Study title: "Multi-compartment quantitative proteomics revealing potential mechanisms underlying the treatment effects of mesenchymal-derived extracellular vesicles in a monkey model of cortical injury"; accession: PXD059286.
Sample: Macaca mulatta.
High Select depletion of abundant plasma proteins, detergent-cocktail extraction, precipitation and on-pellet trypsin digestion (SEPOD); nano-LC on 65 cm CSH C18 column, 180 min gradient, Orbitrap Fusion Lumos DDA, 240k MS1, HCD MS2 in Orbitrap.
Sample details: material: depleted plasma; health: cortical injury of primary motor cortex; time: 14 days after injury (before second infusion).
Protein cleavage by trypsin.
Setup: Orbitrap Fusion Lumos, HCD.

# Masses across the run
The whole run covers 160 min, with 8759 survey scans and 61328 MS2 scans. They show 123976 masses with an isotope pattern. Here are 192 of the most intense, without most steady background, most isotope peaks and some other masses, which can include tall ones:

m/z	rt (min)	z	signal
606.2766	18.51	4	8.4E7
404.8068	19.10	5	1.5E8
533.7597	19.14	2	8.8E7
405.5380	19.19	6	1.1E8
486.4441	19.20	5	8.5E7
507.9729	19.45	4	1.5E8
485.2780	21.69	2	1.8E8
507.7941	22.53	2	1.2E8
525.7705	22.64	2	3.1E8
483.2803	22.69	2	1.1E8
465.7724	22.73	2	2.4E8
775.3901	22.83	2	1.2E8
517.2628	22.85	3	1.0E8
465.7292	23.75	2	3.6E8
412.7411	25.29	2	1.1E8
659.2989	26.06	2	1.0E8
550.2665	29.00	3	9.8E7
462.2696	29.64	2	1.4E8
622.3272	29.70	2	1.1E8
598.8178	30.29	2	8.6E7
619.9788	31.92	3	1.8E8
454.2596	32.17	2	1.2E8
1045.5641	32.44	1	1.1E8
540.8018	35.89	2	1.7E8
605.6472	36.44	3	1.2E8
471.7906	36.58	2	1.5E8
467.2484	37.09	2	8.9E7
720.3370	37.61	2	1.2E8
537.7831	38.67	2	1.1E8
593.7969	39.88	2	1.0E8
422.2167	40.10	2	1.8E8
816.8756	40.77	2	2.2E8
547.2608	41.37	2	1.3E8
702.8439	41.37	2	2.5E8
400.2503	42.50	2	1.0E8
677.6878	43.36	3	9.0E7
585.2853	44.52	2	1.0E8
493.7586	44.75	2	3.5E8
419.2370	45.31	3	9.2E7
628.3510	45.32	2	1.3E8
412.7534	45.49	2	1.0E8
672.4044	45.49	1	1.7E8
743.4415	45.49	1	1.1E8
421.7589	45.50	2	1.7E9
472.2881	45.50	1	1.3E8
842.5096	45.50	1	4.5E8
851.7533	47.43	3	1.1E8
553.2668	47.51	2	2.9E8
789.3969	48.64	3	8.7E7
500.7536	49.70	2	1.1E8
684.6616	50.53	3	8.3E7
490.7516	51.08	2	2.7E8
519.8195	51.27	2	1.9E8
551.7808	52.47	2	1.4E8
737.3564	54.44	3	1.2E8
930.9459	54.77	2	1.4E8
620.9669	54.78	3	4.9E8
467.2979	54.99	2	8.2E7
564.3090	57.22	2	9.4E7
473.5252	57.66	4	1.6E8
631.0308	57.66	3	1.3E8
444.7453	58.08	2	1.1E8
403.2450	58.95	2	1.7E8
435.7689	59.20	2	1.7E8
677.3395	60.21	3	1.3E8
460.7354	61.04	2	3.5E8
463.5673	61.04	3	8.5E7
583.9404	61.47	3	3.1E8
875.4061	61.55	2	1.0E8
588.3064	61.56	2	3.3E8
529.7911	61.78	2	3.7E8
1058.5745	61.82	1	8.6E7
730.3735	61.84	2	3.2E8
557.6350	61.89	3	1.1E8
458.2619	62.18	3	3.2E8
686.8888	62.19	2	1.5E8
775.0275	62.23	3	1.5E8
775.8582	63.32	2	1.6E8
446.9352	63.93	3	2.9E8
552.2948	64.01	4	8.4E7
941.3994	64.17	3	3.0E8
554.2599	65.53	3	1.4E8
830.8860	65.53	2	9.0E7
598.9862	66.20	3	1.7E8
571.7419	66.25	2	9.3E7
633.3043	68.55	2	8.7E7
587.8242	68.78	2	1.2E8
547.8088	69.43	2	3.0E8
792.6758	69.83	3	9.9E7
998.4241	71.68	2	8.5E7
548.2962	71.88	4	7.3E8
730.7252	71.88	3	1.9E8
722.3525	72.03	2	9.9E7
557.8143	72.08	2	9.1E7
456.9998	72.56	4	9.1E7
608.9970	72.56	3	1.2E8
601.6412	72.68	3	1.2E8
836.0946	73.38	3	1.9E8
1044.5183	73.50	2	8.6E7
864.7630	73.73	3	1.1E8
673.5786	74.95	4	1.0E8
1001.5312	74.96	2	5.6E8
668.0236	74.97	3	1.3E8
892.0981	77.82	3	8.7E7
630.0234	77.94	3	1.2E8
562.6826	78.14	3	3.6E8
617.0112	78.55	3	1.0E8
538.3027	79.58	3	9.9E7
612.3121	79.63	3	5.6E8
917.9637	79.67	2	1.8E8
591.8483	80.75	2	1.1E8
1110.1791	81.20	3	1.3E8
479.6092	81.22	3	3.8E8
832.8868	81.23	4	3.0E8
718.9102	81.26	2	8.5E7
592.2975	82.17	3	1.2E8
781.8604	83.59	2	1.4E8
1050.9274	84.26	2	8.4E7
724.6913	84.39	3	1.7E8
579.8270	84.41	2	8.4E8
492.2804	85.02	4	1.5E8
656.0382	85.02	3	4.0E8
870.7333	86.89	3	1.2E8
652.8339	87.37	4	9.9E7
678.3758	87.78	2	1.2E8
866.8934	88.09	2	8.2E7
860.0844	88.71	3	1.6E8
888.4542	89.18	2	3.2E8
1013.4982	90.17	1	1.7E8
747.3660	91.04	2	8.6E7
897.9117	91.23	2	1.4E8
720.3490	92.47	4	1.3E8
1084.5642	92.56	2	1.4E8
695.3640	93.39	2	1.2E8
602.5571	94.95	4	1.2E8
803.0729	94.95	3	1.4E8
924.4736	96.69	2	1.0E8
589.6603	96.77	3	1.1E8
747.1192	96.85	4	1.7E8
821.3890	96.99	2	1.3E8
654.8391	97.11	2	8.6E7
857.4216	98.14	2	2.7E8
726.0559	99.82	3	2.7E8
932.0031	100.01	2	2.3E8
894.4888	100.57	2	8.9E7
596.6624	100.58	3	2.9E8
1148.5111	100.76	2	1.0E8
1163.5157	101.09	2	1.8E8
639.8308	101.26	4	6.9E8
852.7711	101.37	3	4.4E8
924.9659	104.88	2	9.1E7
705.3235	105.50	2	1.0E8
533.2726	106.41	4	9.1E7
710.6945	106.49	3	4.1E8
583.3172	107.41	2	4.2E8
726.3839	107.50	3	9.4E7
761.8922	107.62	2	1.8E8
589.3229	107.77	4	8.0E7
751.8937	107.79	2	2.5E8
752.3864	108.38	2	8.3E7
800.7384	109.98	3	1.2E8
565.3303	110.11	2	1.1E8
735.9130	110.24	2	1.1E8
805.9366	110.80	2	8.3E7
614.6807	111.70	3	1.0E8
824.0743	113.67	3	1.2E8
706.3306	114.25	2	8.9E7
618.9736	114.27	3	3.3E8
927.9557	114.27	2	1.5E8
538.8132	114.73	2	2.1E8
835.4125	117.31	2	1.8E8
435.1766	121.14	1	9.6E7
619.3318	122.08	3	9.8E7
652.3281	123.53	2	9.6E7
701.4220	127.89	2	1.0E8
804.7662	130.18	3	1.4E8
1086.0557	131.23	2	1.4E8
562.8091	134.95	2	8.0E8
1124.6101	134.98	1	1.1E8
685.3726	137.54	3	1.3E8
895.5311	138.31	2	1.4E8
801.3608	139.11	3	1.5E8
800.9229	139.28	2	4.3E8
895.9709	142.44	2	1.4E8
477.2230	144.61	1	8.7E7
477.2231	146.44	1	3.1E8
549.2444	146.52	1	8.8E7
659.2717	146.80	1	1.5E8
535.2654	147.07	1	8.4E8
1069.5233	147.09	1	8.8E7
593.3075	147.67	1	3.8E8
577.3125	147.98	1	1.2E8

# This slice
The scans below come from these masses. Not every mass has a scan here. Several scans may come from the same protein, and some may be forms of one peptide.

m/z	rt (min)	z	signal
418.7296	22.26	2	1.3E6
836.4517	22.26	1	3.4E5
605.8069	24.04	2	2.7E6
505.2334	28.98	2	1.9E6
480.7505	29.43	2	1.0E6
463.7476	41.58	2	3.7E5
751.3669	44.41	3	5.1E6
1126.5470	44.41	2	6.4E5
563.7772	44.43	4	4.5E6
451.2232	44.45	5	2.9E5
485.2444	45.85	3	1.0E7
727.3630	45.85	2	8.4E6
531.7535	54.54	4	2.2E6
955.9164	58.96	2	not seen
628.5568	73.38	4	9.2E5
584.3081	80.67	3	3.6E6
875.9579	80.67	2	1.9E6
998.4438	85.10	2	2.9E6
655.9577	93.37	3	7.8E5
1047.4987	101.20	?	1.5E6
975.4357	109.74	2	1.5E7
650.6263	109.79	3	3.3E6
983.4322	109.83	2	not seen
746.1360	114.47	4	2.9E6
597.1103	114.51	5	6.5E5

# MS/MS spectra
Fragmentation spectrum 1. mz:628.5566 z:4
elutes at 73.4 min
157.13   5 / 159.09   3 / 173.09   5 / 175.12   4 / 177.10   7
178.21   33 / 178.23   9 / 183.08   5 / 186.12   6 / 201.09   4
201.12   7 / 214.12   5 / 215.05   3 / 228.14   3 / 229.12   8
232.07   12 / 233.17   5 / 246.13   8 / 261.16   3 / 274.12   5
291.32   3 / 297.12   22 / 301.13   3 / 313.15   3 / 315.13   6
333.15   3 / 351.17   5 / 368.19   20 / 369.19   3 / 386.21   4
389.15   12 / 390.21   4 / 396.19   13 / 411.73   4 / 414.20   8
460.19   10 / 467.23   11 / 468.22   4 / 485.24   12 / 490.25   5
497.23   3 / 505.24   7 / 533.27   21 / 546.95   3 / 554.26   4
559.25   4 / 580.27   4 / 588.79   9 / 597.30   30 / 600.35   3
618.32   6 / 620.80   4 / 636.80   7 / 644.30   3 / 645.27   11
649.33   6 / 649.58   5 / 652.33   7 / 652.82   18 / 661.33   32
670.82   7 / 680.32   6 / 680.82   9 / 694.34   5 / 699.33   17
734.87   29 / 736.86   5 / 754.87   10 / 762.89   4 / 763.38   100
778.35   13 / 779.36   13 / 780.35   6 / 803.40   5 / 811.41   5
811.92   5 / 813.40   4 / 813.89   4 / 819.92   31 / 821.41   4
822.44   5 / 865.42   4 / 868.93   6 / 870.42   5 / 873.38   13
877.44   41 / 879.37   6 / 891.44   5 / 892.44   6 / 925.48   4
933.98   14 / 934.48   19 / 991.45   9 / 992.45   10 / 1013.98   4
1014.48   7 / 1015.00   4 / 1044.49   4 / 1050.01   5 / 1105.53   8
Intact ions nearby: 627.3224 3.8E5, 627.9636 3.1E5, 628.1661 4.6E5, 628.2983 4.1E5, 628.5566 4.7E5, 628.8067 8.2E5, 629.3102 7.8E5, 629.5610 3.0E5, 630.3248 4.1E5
Peptide matches:
* EANVAC(+57.02)LDLGFQQGADSERRFK	0.99
Peak labels: {"763.38": "y13++", "877.44": "y15++", "661.33": "y11++", "819.92": "y14++", "597.30": "y10++", "734.87": "y12++", "297.12": "b3-H2O", "533.27": "y9++", "934.48": "y16++ isotope", "652.82": "y11-NH3++", "933.98": "y16++", "396.19": "b4-H2O", "873.38": "b8", "485.24": "b5", "232.07": "AC(+57.02) internal", "389.15": "C(+57.02)LD internal", "645.27": "b6", "467.23": "b5-H2O", "460.19": "AC(+57.02)LD internal", "754.87": "y13-NH3++", "588.79": "y10-NH3++", "414.20": "b4", "246.13": "C(+57.02)L-CO internal", "229.12": "LD internal", "201.12": "LD-CO internal", "652.33": "y11-H2O++", "1014.48": "y17++ isotope", "868.93": "y15-NH3++", "315.13": "b3", "186.12": "NV-CO internal", "173.09": "a2", "183.08": "b2-H2O", "490.25": "y12+++", "274.12": "C(+57.02)L internal", "811.41": "y14-NH3++", "214.12": "NV internal", "411.73": "y6++", "1013.98": "y17++", "201.09": "b2", "546.95": "y14+++", "333.15": "GFQ internal"}

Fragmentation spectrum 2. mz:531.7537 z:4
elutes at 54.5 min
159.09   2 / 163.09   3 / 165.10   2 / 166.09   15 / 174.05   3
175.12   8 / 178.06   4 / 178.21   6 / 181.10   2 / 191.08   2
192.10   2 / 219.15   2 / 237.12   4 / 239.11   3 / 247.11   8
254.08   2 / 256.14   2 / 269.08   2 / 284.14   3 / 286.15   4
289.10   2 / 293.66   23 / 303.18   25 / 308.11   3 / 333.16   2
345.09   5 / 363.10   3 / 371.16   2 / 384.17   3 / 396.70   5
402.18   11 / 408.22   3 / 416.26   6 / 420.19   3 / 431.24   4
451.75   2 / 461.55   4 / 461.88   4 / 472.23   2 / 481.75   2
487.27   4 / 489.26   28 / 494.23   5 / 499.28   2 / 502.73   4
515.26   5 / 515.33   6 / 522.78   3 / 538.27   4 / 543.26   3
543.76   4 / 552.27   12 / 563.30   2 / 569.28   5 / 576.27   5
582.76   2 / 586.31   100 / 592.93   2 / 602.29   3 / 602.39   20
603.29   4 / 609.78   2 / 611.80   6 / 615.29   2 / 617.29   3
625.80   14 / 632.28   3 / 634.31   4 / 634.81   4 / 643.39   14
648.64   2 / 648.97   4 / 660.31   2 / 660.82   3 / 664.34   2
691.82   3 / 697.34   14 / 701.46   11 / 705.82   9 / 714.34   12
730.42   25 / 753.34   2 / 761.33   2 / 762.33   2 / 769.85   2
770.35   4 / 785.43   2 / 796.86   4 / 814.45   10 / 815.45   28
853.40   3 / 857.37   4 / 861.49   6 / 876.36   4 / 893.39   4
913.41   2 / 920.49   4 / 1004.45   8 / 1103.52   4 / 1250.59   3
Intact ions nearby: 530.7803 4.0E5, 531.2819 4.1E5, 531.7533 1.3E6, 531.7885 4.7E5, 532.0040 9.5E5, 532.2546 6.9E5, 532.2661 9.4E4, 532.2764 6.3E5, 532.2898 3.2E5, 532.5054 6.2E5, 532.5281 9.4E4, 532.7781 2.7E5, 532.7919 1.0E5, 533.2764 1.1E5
Peptide matches:
* YTHLSC(+57.02)NKVFC(+57.02)QPWQR	0.99
Peak labels: {"586.31": "y4", "489.26": "y3", "303.18": "y2", "293.66": "y4++", "625.80": "b10++", "697.34": "y5-NH3", "552.27": "b9++", "402.18": "b3", "705.82": "b11++", "247.11": "b2-H2O", "1004.45": "b8", "175.12": "y1", "494.23": "b8-NH3++", "569.28": "y4-NH3", "515.26": "b4", "876.36": "b7", "286.15": "y2-NH3", "502.73": "b8++", "1103.52": "b9", "857.37": "y6-NH3", "796.86": "y12-NH3++", "237.12": "a2", "770.35": "b12++ isotope", "543.76": "b9-NH3++", "487.27": "a4", "543.26": "b9-H2O++", "239.11": "TH internal", "602.29": "b5", "308.11": "FC(+57.02) internal", "853.40": "y13-NH3++", "384.17": "b3-H2O", "284.14": "PW internal", "1250.59": "b10", "617.29": "b10-NH3++", "769.85": "b12++", "762.33": "b6", "159.09": "immonium W", "761.33": "b12-NH3++", "289.10": "C(+57.02)Q internal", "472.23": "y3-NH3", "256.14": "PW-CO internal", "753.34": "y11-NH3++"}

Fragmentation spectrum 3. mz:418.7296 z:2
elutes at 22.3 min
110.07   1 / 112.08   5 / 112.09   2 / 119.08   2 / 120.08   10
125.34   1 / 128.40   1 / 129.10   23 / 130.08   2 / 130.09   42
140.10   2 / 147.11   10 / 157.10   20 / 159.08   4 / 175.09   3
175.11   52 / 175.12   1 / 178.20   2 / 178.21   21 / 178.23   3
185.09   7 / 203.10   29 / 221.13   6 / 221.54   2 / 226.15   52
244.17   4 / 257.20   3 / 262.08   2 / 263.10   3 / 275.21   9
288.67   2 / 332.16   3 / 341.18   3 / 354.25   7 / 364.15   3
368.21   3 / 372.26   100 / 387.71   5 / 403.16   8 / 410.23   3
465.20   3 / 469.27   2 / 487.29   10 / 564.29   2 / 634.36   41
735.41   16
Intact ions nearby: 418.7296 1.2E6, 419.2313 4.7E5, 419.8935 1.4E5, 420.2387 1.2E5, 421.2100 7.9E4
Peptide matches:
* TTFDPKK	0.99
Peak labels: {"372.26": "y3", "226.15": "PK internal", "175.11": "a2", "130.09": "y1-NH3", "634.36": "y5", "203.10": "b2", "129.10": "y1-H2O", "735.41": "y6", "120.08": "immonium F", "147.11": "y1", "487.29": "y4", "275.21": "y2", "185.09": "b2-H2O", "354.25": "y3-H2O", "364.15": "TFD internal", "465.20": "b4", "263.10": "FD internal", "368.21": "y6++", "257.20": "y2-H2O", "341.18": "DPK internal", "332.16": "b3-H2O", "469.27": "y4-H2O"}

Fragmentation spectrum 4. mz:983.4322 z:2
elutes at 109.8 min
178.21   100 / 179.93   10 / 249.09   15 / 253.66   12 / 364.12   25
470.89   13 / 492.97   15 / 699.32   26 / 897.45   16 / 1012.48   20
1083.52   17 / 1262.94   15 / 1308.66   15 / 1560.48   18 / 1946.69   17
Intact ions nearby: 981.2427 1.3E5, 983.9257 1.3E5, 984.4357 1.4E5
Peptide matches:
* TM(+15.99)DYQDLADVVC(+57.02)YTQK	0.90
Peak labels: {"699.32": "y5", "364.12": "b3", "1012.48": "y8", "1083.52": "y9", "897.45": "y7", "249.09": "b2"}

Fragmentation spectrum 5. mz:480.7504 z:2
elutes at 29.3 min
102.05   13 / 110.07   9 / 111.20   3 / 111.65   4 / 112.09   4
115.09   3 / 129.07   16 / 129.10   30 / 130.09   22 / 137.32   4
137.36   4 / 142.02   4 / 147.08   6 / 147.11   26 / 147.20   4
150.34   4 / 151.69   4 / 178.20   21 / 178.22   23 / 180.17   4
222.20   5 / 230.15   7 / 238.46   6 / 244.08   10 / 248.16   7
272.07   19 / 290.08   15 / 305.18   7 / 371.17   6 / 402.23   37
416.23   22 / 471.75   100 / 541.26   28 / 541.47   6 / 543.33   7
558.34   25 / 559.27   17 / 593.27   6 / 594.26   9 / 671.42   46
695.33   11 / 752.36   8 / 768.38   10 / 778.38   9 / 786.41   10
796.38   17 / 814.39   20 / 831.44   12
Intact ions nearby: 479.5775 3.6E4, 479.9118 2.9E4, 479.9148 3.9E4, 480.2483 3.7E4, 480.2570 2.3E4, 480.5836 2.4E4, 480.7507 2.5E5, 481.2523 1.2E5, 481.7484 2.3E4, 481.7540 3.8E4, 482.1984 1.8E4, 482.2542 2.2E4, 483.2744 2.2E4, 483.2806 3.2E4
Peptide matches:
* EC(+57.02)LRPGTK	0.99
Peak labels: {"471.75": "p-H2O++", "671.42": "y6", "402.23": "y4", "129.10": "y1-H2O", "541.26": "b4-H2O", "147.11": "y1", "558.34": "y5", "130.09": "y1-NH3", "416.23": "y7++", "814.39": "b7", "272.07": "b2-H2O", "796.38": "b7-H2O", "559.27": "b4", "290.08": "b2", "102.05": "a1", "831.44": "y7", "695.33": "b6-H2O", "248.16": "y2", "305.18": "y3", "230.15": "y2-H2O", "112.09": "immonium R-NH3"}

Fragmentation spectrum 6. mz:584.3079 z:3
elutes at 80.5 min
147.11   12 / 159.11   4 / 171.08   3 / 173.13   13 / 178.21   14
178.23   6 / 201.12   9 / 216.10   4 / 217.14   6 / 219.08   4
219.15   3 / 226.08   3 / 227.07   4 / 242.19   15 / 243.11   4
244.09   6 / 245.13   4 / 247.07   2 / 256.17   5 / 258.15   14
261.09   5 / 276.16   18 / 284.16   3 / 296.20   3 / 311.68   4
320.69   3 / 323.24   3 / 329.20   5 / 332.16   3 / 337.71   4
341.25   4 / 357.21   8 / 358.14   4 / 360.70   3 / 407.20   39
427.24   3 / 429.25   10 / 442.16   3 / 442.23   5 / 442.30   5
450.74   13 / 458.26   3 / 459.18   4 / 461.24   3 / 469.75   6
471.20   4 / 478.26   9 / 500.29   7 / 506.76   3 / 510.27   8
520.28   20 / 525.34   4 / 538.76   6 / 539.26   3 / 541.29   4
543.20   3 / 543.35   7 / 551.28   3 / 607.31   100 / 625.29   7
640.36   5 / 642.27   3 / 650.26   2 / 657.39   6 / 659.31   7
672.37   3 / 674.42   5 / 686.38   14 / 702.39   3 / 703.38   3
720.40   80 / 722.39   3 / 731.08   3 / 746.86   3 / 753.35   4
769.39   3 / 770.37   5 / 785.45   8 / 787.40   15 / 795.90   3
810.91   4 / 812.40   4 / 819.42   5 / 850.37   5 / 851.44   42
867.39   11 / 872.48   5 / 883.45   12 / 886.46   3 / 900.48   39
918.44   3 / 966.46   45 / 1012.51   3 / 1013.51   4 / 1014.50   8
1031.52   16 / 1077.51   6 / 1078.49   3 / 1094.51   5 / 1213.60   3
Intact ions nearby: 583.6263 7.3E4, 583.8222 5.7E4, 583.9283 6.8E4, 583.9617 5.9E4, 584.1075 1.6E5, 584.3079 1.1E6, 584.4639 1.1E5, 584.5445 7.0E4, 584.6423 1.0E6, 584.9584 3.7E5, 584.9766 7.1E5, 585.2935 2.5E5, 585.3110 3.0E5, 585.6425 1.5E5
Peptide matches:
* IKVTTNQDMLSIMEK	0.99
Peak labels: {"607.31": "y5", "720.40": "y6", "966.46": "y8", "851.44": "y7", "900.48": "b8", "407.20": "y3", "520.28": "y4", "276.16": "y2", "1031.52": "b9", "242.19": "b2", "258.15": "y2-H2O", "173.13": "VT-CO internal", "450.74": "b8++", "883.45": "b8-NH3", "147.11": "y1", "201.12": "VT internal", "785.45": "b7", "1014.50": "b9-NH3", "543.35": "b5", "538.76": "y9-H2O++", "657.39": "b6", "1077.51": "y9-NH3", "244.09": "QD internal", "217.14": "ML-CO internal", "442.23": "b8-NH3++", "261.09": "ME internal", "442.30": "b4", "819.42": "y14++", "872.48": "a8", "640.36": "b6-NH3", "329.20": "b6++", "1094.51": "y9", "243.11": "NQ internal", "1013.51": "b9-H2O", "810.91": "y14-NH3++", "459.18": "TNQD internal", "341.25": "b3", "525.34": "b5-H2O", "358.14": "NQD internal", "245.13": "ML internal", "219.08": "DM-CO internal", "216.10": "TN internal", "320.69": "b6-NH3++", "332.16": "MLS internal", "360.70": "y6++", "323.24": "b3-H2O", "703.38": "y6-NH3", "702.39": "y6-H2O", "539.26": "y9-NH3++", "746.86": "y13-NH3++", "247.07": "DM internal"}

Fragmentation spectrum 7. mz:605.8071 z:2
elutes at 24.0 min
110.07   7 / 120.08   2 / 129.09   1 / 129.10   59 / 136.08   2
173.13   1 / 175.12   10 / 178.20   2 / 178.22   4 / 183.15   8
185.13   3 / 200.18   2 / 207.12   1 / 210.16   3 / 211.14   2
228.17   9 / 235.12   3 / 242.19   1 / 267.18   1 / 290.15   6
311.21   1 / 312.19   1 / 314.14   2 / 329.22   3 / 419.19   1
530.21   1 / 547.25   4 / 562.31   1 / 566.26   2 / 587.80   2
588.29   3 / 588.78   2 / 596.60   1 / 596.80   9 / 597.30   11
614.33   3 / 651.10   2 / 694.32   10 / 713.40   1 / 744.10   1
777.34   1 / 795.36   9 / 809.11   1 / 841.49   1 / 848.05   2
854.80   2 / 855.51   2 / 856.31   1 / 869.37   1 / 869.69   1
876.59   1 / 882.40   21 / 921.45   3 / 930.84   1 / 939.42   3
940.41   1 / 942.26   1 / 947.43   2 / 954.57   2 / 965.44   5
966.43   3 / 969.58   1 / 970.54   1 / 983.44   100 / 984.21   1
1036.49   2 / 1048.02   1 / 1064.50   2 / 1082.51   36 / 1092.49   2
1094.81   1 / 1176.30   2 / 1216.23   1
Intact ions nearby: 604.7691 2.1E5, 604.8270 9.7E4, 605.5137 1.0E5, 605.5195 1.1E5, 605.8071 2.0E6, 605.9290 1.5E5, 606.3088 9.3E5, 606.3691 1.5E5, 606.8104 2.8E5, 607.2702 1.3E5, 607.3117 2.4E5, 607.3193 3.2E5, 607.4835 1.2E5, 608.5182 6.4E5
Peptide matches:
* KVTSTFQEDR	0.99
Peak labels: {"983.44": "y8", "1082.51": "y9", "882.40": "y7", "597.30": "p-NH3++", "175.12": "y1", "694.32": "y5", "228.17": "b2", "795.36": "y6", "596.80": "p-H2O++", "290.15": "y2", "965.44": "y8-H2O", "547.25": "y4", "210.16": "b2-H2O", "329.22": "b3", "1036.49": "b9", "211.14": "b2-NH3", "200.18": "a2", "1064.50": "y9-H2O", "120.08": "immonium F", "419.19": "y3", "312.19": "b3-NH3"}

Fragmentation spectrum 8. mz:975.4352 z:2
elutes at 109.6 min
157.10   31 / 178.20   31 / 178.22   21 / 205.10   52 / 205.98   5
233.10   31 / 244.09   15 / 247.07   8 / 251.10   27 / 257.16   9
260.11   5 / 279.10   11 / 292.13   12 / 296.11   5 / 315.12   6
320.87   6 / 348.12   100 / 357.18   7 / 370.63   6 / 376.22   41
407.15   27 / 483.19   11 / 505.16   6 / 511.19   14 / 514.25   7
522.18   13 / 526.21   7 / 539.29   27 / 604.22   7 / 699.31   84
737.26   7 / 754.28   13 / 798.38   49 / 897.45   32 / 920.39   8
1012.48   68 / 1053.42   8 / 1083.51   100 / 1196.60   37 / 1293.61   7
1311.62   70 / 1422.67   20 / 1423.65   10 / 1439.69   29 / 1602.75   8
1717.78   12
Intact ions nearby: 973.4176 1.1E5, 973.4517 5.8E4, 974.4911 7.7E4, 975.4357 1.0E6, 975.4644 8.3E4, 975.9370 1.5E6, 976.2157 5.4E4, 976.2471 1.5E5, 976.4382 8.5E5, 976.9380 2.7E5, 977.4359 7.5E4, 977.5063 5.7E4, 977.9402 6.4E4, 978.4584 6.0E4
Compared with scan 4, this peptide measures about 15.99 Da lighter. Recurring here: scan 4's y5, y7, y8 and y9. Shifted by that mass: that scan's b2 to 233.10, b3 to 348.12.
Peptide matches:
* TMDYQDLADVVC(+57.02)YTQK	0.99
Peak labels: {"1083.51": "y9", "348.12": "b3", "699.31": "y5", "1311.62": "y11", "1012.48": "y8", "205.10": "a2", "798.38": "y6", "376.22": "y3", "1196.60": "y10", "897.45": "y7", "233.10": "b2", "1439.69": "y12", "407.15": "DYQ internal", "251.10": "DY-CO internal", "539.29": "y4", "1422.67": "y12-NH3", "244.09": "QD internal", "511.19": "b4", "522.18": "DYQD internal", "292.13": "YQ internal", "1717.78": "y14", "483.19": "a4", "279.10": "DY internal", "257.16": "y2-H2O", "920.39": "b8-H2O", "1602.75": "y13", "1053.42": "b9", "247.07": "MD internal", "357.18": "QDL internal", "1293.61": "y11-H2O"}

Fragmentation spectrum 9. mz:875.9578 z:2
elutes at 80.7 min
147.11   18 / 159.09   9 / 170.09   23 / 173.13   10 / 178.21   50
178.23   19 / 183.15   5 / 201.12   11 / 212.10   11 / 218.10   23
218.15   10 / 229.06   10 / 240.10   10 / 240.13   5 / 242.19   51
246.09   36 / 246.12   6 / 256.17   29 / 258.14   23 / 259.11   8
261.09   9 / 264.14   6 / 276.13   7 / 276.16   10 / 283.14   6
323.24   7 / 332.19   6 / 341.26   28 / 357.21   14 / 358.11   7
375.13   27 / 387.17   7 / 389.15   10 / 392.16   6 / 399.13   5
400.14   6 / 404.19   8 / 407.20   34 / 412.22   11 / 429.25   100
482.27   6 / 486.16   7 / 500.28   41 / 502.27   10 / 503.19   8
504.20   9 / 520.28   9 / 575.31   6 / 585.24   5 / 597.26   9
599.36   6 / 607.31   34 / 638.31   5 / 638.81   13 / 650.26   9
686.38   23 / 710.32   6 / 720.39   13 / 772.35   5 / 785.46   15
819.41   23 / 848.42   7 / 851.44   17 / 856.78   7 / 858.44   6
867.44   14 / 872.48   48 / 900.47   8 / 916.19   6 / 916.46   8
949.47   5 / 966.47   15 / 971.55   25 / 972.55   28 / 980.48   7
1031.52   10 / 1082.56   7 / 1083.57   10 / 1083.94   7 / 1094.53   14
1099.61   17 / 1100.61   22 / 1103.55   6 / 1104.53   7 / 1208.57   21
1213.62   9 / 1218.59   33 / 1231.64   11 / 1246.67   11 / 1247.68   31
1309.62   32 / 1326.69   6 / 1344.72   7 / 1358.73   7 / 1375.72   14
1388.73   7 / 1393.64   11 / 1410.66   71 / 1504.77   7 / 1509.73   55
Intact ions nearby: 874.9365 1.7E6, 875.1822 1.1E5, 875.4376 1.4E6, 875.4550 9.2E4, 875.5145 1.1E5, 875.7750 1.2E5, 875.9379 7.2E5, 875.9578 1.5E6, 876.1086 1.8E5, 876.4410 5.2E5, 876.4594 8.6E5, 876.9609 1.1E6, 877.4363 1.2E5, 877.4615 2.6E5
Same neutral mass as scan 6, at another charge and at about the same time. The peaks in common include that scan's y3, y4, y5, y6, y7, y8, y9 and y14++.
Peptide matches:
* IKVTTNQDMLSIMEK	0.99
Peak labels: {"1410.66": "y12", "1509.73": "y13", "242.19": "b2", "607.31": "y5", "407.20": "y3", "1309.62": "y11", "341.26": "b3", "819.41": "y14++", "258.14": "y2-H2O", "1208.57": "y10", "147.11": "y1", "851.44": "y7", "966.47": "y8", "785.46": "b7", "867.44": "p-NH3++", "1094.53": "y9", "720.39": "y6", "1231.64": "b11", "1393.64": "y12-NH3", "276.16": "y2", "1031.52": "b9", "502.27": "y4-H2O", "1213.62": "b11-H2O", "520.28": "y4", "900.47": "b8", "1344.72": "b12", "323.24": "b3-H2O"}
Further peaks fit a co-eluting peptide: NMEQFQVSVSVAPNAK, charge 2, m/z 874.94; its peaks: y2 218.15, b2 246.09, y3 332.19, b3 375.13, y4 429.25, y5 500.28, b4 503.19, b5 650.26, y7 686.38, y9 872.48, y10 971.55, y11 1099.61

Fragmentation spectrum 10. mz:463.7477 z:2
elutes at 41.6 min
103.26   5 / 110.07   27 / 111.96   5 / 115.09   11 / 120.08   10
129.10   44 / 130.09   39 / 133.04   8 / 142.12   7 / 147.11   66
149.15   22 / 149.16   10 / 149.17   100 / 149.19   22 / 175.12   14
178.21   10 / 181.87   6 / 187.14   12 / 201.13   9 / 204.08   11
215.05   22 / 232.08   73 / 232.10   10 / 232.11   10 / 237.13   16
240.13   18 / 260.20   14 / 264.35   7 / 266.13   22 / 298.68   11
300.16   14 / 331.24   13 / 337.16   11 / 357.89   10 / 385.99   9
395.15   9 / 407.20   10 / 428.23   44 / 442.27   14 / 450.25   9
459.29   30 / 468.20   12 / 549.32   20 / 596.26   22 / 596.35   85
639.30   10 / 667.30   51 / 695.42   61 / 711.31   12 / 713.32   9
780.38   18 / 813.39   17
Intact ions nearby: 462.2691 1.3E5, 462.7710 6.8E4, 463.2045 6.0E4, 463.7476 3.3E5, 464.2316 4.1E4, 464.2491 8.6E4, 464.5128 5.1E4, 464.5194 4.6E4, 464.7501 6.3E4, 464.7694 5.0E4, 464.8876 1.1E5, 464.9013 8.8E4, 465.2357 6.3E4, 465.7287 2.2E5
Peptide matches:
* AC(+57.02)VHQALK	0.99
Peak labels: {"596.35": "y5", "232.08": "b2", "147.11": "y1", "695.42": "y6", "667.30": "b6", "428.23": "y7++", "129.10": "y1-H2O", "130.09": "y1-NH3", "459.29": "y4", "110.07": "immonium H", "596.26": "b5", "266.13": "HQ internal", "780.38": "b7", "237.13": "VH internal", "442.27": "y4-NH3", "260.20": "y2", "331.24": "y3", "468.20": "b4", "337.16": "HQA internal", "298.68": "y5++", "204.08": "a2", "639.30": "a6", "133.04": "immonium C(cam)"}

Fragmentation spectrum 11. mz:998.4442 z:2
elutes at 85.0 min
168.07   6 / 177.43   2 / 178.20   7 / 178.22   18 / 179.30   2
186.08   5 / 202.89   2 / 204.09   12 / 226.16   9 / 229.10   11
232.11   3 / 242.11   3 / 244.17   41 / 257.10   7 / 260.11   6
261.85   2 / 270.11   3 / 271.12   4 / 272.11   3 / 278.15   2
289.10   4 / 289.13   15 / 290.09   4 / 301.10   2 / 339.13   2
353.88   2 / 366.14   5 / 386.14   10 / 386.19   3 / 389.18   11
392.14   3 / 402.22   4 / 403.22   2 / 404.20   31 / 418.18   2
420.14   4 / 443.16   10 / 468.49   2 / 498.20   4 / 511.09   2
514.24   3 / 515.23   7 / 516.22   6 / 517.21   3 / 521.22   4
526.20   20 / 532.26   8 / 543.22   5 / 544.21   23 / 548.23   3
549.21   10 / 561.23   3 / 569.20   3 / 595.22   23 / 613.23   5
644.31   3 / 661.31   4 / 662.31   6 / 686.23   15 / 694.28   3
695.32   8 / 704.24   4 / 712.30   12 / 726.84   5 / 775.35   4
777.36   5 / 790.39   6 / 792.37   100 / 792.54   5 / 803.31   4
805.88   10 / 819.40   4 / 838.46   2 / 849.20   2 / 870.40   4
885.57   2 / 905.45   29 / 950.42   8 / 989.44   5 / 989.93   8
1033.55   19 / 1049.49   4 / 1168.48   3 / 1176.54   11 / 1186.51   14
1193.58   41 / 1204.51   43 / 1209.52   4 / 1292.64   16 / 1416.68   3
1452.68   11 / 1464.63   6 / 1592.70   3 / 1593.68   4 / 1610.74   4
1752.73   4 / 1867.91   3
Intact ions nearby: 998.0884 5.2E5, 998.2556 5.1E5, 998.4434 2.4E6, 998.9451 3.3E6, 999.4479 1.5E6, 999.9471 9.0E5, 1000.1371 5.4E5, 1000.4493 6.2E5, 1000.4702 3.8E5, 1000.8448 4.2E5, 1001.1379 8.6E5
Peptide matches:
* C(+39.99)IEGTC(+57.02)VC(+57.02)KLPYQC(+57.02)PK	0.75
Peak labels: {"792.37": "y6", "1204.51": "b10", "244.17": "y2", "1193.58": "y9", "404.20": "y3", "905.45": "y7", "544.21": "b5", "526.20": "b5-H2O", "1033.55": "y8", "1292.64": "y10", "289.13": "C(+57.02)K internal", "686.23": "b6-H2O", "1186.51": "b10-H2O", "229.10": "a2", "389.18": "PYQ internal", "1452.68": "y11", "805.88": "y13++", "386.14": "b3", "443.16": "b4", "549.21": "PYQC(+57.02) internal", "226.16": "y2-H2O", "989.93": "p-NH3++", "532.26": "y4", "695.32": "y5", "515.23": "y4-NH3", "257.10": "b2", "260.11": "C(+57.02)V internal", "1464.63": "b12", "726.84": "y11++", "777.36": "y12++", "989.44": "p-H2O++", "803.31": "b7", "1752.73": "b14", "775.35": "y6-NH3", "1610.74": "y13", "870.40": "y14++", "420.14": "C(+57.02)VC(+57.02) internal", "289.10": "QC(+57.02) internal", "402.22": "C(+57.02)KL internal", "704.24": "b6", "386.19": "y3-H2O", "232.11": "C(+57.02)V-CO internal", "514.24": "y4-H2O", "548.23": "C(+57.02)VC(+57.02)K internal", "1592.70": "b13"}

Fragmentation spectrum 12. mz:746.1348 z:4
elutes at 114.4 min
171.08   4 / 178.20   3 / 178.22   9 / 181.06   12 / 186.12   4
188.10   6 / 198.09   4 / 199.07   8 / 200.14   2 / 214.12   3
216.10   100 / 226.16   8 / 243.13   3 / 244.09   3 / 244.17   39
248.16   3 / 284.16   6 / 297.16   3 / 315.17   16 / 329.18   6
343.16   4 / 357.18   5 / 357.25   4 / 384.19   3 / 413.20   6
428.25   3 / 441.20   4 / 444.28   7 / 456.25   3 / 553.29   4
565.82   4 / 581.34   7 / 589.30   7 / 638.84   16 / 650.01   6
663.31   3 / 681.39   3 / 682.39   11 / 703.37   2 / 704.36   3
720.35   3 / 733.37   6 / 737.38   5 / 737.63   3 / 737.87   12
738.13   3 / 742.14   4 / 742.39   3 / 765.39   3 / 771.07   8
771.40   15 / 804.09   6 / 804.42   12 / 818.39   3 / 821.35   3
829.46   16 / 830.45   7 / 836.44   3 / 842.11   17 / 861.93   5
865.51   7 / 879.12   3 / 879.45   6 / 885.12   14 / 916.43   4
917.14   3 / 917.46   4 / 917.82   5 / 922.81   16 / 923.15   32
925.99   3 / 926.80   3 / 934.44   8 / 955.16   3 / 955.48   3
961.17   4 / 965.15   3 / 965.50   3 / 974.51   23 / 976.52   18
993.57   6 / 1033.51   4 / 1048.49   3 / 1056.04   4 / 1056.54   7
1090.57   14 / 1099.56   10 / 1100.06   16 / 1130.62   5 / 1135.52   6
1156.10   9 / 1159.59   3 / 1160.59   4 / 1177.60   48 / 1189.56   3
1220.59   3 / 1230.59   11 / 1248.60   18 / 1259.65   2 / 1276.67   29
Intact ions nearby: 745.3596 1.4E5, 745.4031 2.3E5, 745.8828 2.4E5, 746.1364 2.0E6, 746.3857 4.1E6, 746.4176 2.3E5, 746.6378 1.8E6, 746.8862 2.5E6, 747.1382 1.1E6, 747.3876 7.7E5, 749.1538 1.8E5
Peptide matches:
* TNLENVLSYPKDFAC(+57.02)VHQALKGFTTK	0.99
Peak labels: {"216.10": "b2", "923.15": "y24+++ isotope", "974.51": "y17++", "842.11": "y22+++", "922.81": "y24+++", "1100.06": "y19++ isotope", "771.40": "y20+++ isotope", "885.12": "y23+++", "804.42": "y14++", "1099.56": "y19++", "1156.10": "y20++", "771.07": "y20+++", "199.07": "b2-NH3", "865.51": "y8", "1056.54": "y18++ isotope", "733.37": "y19+++", "650.01": "y17+++", "329.18": "b3", "804.09": "y21+++", "993.57": "y9", "188.10": "a2", "1130.62": "y10", "357.18": "NLE internal", "861.93": "y15++", "441.20": "b4-NH3", "565.82": "y10++", "553.29": "y5", "198.09": "b2-H2O", "1056.04": "y18++", "343.16": "ENV internal", "681.39": "y6", "456.25": "LENV internal", "704.36": "y18+++", "248.16": "y2", "925.99": "y16++", "965.50": "y17-H2O++"}

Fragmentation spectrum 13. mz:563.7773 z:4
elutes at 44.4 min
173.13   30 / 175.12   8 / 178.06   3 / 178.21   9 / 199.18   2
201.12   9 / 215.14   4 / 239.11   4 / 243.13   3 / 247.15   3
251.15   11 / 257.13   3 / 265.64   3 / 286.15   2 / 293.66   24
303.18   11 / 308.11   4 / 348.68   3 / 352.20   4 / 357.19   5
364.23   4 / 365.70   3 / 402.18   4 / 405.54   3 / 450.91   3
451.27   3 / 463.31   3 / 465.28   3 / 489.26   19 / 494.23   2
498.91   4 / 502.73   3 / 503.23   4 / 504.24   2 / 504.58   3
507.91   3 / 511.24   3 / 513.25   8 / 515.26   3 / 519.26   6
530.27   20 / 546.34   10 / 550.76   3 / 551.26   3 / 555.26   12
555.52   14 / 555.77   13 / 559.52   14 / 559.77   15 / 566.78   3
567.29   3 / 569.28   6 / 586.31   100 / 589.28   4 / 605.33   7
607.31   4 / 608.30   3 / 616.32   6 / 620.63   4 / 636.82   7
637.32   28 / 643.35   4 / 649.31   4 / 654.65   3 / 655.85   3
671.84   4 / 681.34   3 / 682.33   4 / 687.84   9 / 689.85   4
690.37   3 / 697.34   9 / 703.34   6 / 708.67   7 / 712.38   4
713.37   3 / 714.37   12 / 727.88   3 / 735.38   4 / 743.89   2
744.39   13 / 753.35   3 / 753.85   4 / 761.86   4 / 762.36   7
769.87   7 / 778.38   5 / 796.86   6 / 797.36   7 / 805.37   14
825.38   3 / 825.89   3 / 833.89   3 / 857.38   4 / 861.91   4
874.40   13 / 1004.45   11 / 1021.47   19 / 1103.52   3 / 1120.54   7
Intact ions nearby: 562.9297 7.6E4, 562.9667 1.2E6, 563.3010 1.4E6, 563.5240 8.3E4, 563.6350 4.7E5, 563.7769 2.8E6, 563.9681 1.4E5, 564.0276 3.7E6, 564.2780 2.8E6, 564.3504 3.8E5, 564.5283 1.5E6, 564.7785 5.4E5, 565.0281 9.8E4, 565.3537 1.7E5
Compared with scan 2, this peptide measures about 128.09 Da heavier. Shared peaks include scan 2's y1, y2, y3, y4 and y4++. Shifted by that mass, divided by the ion's charge: scan 2's b3 to 530.27 (b4 here), b4 to 643.35 (b5 here), b7 to 1004.45 (b8 here), b8++ to 566.78 (b9++ here), b9++ to 616.32 (b10++ here).
Peptide matches:
* KYTHLSC(+57.02)NKVFC(+57.02)QPWQR	0.99
Peak labels: {"586.31": "y4", "173.13": "LS-CO internal", "293.66": "y4++", "530.27": "b4", "489.26": "y3", "1021.47": "y7", "559.77": "p-NH3++++ isotope", "805.37": "y12++", "559.52": "p-NH3++++", "874.40": "y6", "714.37": "y5", "1004.45": "b8", "251.15": "HL internal", "303.18": "y2", "201.12": "LS internal", "697.34": "y5-NH3", "175.12": "y1", "513.25": "b4-NH3", "797.36": "y12-NH3++ isotope", "708.67": "y16+++", "762.36": "y11++ isotope", "1120.54": "y8", "769.87": "b12++", "569.28": "y4-NH3", "796.86": "y12-NH3++", "616.32": "b10++", "357.19": "b6-NH3++", "620.63": "y14+++", "857.38": "y6-NH3", "239.11": "TH internal", "607.31": "b10-H2O++", "402.18": "YTH internal", "861.91": "y13++", "761.86": "y11++", "643.35": "b5", "712.38": "b6-H2O", "352.20": "THL internal", "308.11": "FC(+57.02) internal", "689.85": "b11++", "257.13": "b4-NH3++", "833.89": "b13++", "515.26": "YTHL internal", "567.29": "b9++ isotope", "365.70": "b6++", "566.78": "b9++", "713.37": "b6-NH3", "825.38": "b13-NH3++", "265.64": "b4++", "1103.52": "y8-NH3", "511.24": "y7++", "247.15": "VF internal", "502.73": "b8++", "753.35": "y11-NH3++", "681.34": "b11-NH3++", "494.23": "b8-NH3++", "286.15": "y2-NH3"}

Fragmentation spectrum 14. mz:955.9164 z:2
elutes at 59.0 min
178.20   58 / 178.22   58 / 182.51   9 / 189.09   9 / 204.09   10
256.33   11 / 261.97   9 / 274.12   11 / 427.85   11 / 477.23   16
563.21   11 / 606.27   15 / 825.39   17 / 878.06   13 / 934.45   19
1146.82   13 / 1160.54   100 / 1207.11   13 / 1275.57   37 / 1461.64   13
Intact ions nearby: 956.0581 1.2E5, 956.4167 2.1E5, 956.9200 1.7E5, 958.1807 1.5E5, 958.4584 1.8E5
Peptide matches:
* TSSSSWDPESLQEGSEGK	0.90
Peak labels: {"1160.54": "y11", "1275.57": "y12", "934.45": "y9", "477.23": "y5", "606.27": "y6", "1461.64": "y13", "189.09": "b2"}

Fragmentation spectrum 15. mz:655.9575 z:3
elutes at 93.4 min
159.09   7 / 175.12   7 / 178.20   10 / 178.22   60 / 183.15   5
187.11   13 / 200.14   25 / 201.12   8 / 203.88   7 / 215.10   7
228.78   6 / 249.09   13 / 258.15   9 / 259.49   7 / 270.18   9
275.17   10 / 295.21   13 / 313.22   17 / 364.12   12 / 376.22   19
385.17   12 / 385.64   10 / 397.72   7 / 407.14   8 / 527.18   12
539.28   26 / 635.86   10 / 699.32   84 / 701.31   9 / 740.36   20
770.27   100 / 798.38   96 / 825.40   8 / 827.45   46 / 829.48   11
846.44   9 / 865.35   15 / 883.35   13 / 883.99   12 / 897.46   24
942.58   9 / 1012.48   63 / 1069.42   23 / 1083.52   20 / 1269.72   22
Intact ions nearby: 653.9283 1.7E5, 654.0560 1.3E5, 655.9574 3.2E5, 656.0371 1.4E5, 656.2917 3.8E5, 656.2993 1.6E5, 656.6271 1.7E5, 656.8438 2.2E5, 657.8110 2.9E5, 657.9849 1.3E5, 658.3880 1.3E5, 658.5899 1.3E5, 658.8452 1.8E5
Same neutral mass as scan 4, in a different charge state, but 16 min earlier. Recurring here: scan 4's b2, b3, y5, y7, y8 and y9.
Peptide matches:
* TM(+15.99)DYQDLADVVC(+57.02)YTQK	0.99
Peak labels: {"770.27": "b6", "798.38": "y6", "699.32": "y5", "1012.48": "y8", "539.28": "y4", "897.46": "y7", "1069.42": "b9", "1083.52": "y9", "376.22": "y3", "865.35": "b7-H2O", "187.11": "DV-CO internal", "249.09": "b2", "883.35": "b7", "364.12": "b3", "527.18": "b4", "275.17": "y2", "258.15": "y2-NH3", "215.10": "DV internal"}

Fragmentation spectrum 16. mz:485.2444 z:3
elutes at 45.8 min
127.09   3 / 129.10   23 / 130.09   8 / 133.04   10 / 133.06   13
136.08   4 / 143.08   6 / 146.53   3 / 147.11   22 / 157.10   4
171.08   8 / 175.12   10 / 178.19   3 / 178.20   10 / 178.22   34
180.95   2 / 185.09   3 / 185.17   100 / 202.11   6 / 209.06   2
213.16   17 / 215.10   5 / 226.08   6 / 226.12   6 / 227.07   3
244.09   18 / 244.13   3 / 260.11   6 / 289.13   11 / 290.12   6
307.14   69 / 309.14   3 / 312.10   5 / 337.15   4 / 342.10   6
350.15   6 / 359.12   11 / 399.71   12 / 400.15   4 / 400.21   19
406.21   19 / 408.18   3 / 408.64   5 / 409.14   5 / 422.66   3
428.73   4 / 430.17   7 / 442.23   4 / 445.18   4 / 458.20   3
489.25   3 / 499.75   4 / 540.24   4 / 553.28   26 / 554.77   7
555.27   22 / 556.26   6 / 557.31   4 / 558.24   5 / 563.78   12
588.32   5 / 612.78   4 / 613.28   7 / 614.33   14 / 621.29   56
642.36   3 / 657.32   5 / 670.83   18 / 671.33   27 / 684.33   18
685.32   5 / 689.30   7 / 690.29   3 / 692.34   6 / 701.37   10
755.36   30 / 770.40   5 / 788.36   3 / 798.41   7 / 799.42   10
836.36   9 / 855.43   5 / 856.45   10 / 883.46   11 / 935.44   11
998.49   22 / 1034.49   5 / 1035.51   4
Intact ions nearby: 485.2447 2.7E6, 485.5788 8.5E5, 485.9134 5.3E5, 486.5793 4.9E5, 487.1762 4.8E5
Peptide matches:
* LVDQDKAMFVC(+57.02)K	0.99
Peak labels: {"185.17": "a2", "307.14": "y2", "621.29": "y10++", "755.36": "y6", "671.33": "y11++ isotope", "553.28": "y4", "129.10": "y1-H2O", "147.11": "y1", "998.49": "y8", "555.27": "y9-NH3++", "406.21": "y3", "244.09": "DQ internal", "684.33": "y5", "670.83": "y11++", "213.16": "b2", "563.78": "y9++", "883.46": "y7", "289.13": "y2-H2O", "359.12": "DQD internal", "133.04": "immonium C(cam)", "130.09": "y1-NH3", "554.77": "y9-H2O++", "290.12": "y2-NH3", "260.11": "VC(+57.02) internal", "350.15": "AMF internal", "770.40": "b7", "215.10": "VD internal", "442.23": "y7++", "612.78": "y10-NH3++", "499.75": "y8++"}

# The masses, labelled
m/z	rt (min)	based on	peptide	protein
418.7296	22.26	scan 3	TTFDPKK	SERPING1
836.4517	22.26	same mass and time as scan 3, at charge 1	TTFDPKK	SERPING1
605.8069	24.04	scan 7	KVTSTFQEDR	Complement factor I (G7MTM3)
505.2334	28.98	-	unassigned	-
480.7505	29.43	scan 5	EC(+57.02)LRPGTK	Complement factor I (G7MTM3)
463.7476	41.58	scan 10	AC(+57.02)VHQALK	SERPING1
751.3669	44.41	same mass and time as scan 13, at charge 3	KYTHLSC(+57.02)NKVFC(+57.02)QPWQR	Complement factor I (G7MTM3)
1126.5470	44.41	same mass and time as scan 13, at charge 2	KYTHLSC(+57.02)NKVFC(+57.02)QPWQR	Complement factor I (G7MTM3)
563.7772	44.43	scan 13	KYTHLSC(+57.02)NKVFC(+57.02)QPWQR	Complement factor I (G7MTM3)
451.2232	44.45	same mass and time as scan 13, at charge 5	KYTHLSC(+57.02)NKVFC(+57.02)QPWQR	Complement factor I (G7MTM3)
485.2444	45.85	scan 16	LVDQDKAMFVC(+57.02)K	Complement factor I (G7MTM3)
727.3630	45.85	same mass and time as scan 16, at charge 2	LVDQDKAMFVC(+57.02)K	Complement factor I (G7MTM3)
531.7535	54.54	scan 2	YTHLSC(+57.02)NKVFC(+57.02)QPWQR	Complement factor I (G7MTM3)
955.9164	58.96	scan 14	TSSSSWDPESLQEGSEGK	SERPING1
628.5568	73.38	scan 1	EANVAC(+57.02)LDLGFQQGADSERRFK	Complement factor I (G7MTM3)
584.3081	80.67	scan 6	IKVTTNQDMLSIMEK	SERPING1
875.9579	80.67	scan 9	IKVTTNQDMLSIMEK	SERPING1
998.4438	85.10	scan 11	C(+39.99)IEGTC(+57.02)VC(+57.02)KLPYQC(+57.02)PK (uncertain)	Complement factor I (G7MTM3), if the peptide is right
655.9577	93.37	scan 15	TM(+15.99)DYQDLADVVC(+57.02)YTQK	Complement factor I (G7MTM3)
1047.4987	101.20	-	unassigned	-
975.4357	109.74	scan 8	TMDYQDLADVVC(+57.02)YTQK	Complement factor I (G7MTM3)
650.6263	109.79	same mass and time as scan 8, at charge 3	TMDYQDLADVVC(+57.02)YTQK	Complement factor I (G7MTM3)
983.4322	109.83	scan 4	TM(+15.99)DYQDLADVVC(+57.02)YTQK	Complement factor I (G7MTM3)
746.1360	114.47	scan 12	TNLENVLSYPKDFAC(+57.02)VHQALKGFTTK	SERPING1
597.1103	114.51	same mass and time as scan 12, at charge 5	TNLENVLSYPKDFAC(+57.02)VHQALKGFTTK	SERPING1

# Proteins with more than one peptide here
- Scans 1, 2, 4, 5, 7, 8, 13, 15 and 16: 7 peptides of Complement factor I (EGK_16010, G7MTM3). These scans cover residues 19-28, 37-53, 92-99, 131-142, 149-170 and 203-218 of its 591 residues. Scan 11 may belong here too.
- Scans 3, 6, 9, 10, 12 and 14: 5 peptides of Plasma protease C1 inhibitor (SERPING1, F7F4G6). These scans cover residues 154-171, 318-343, 428-434 and 528-542 of its 627 residues.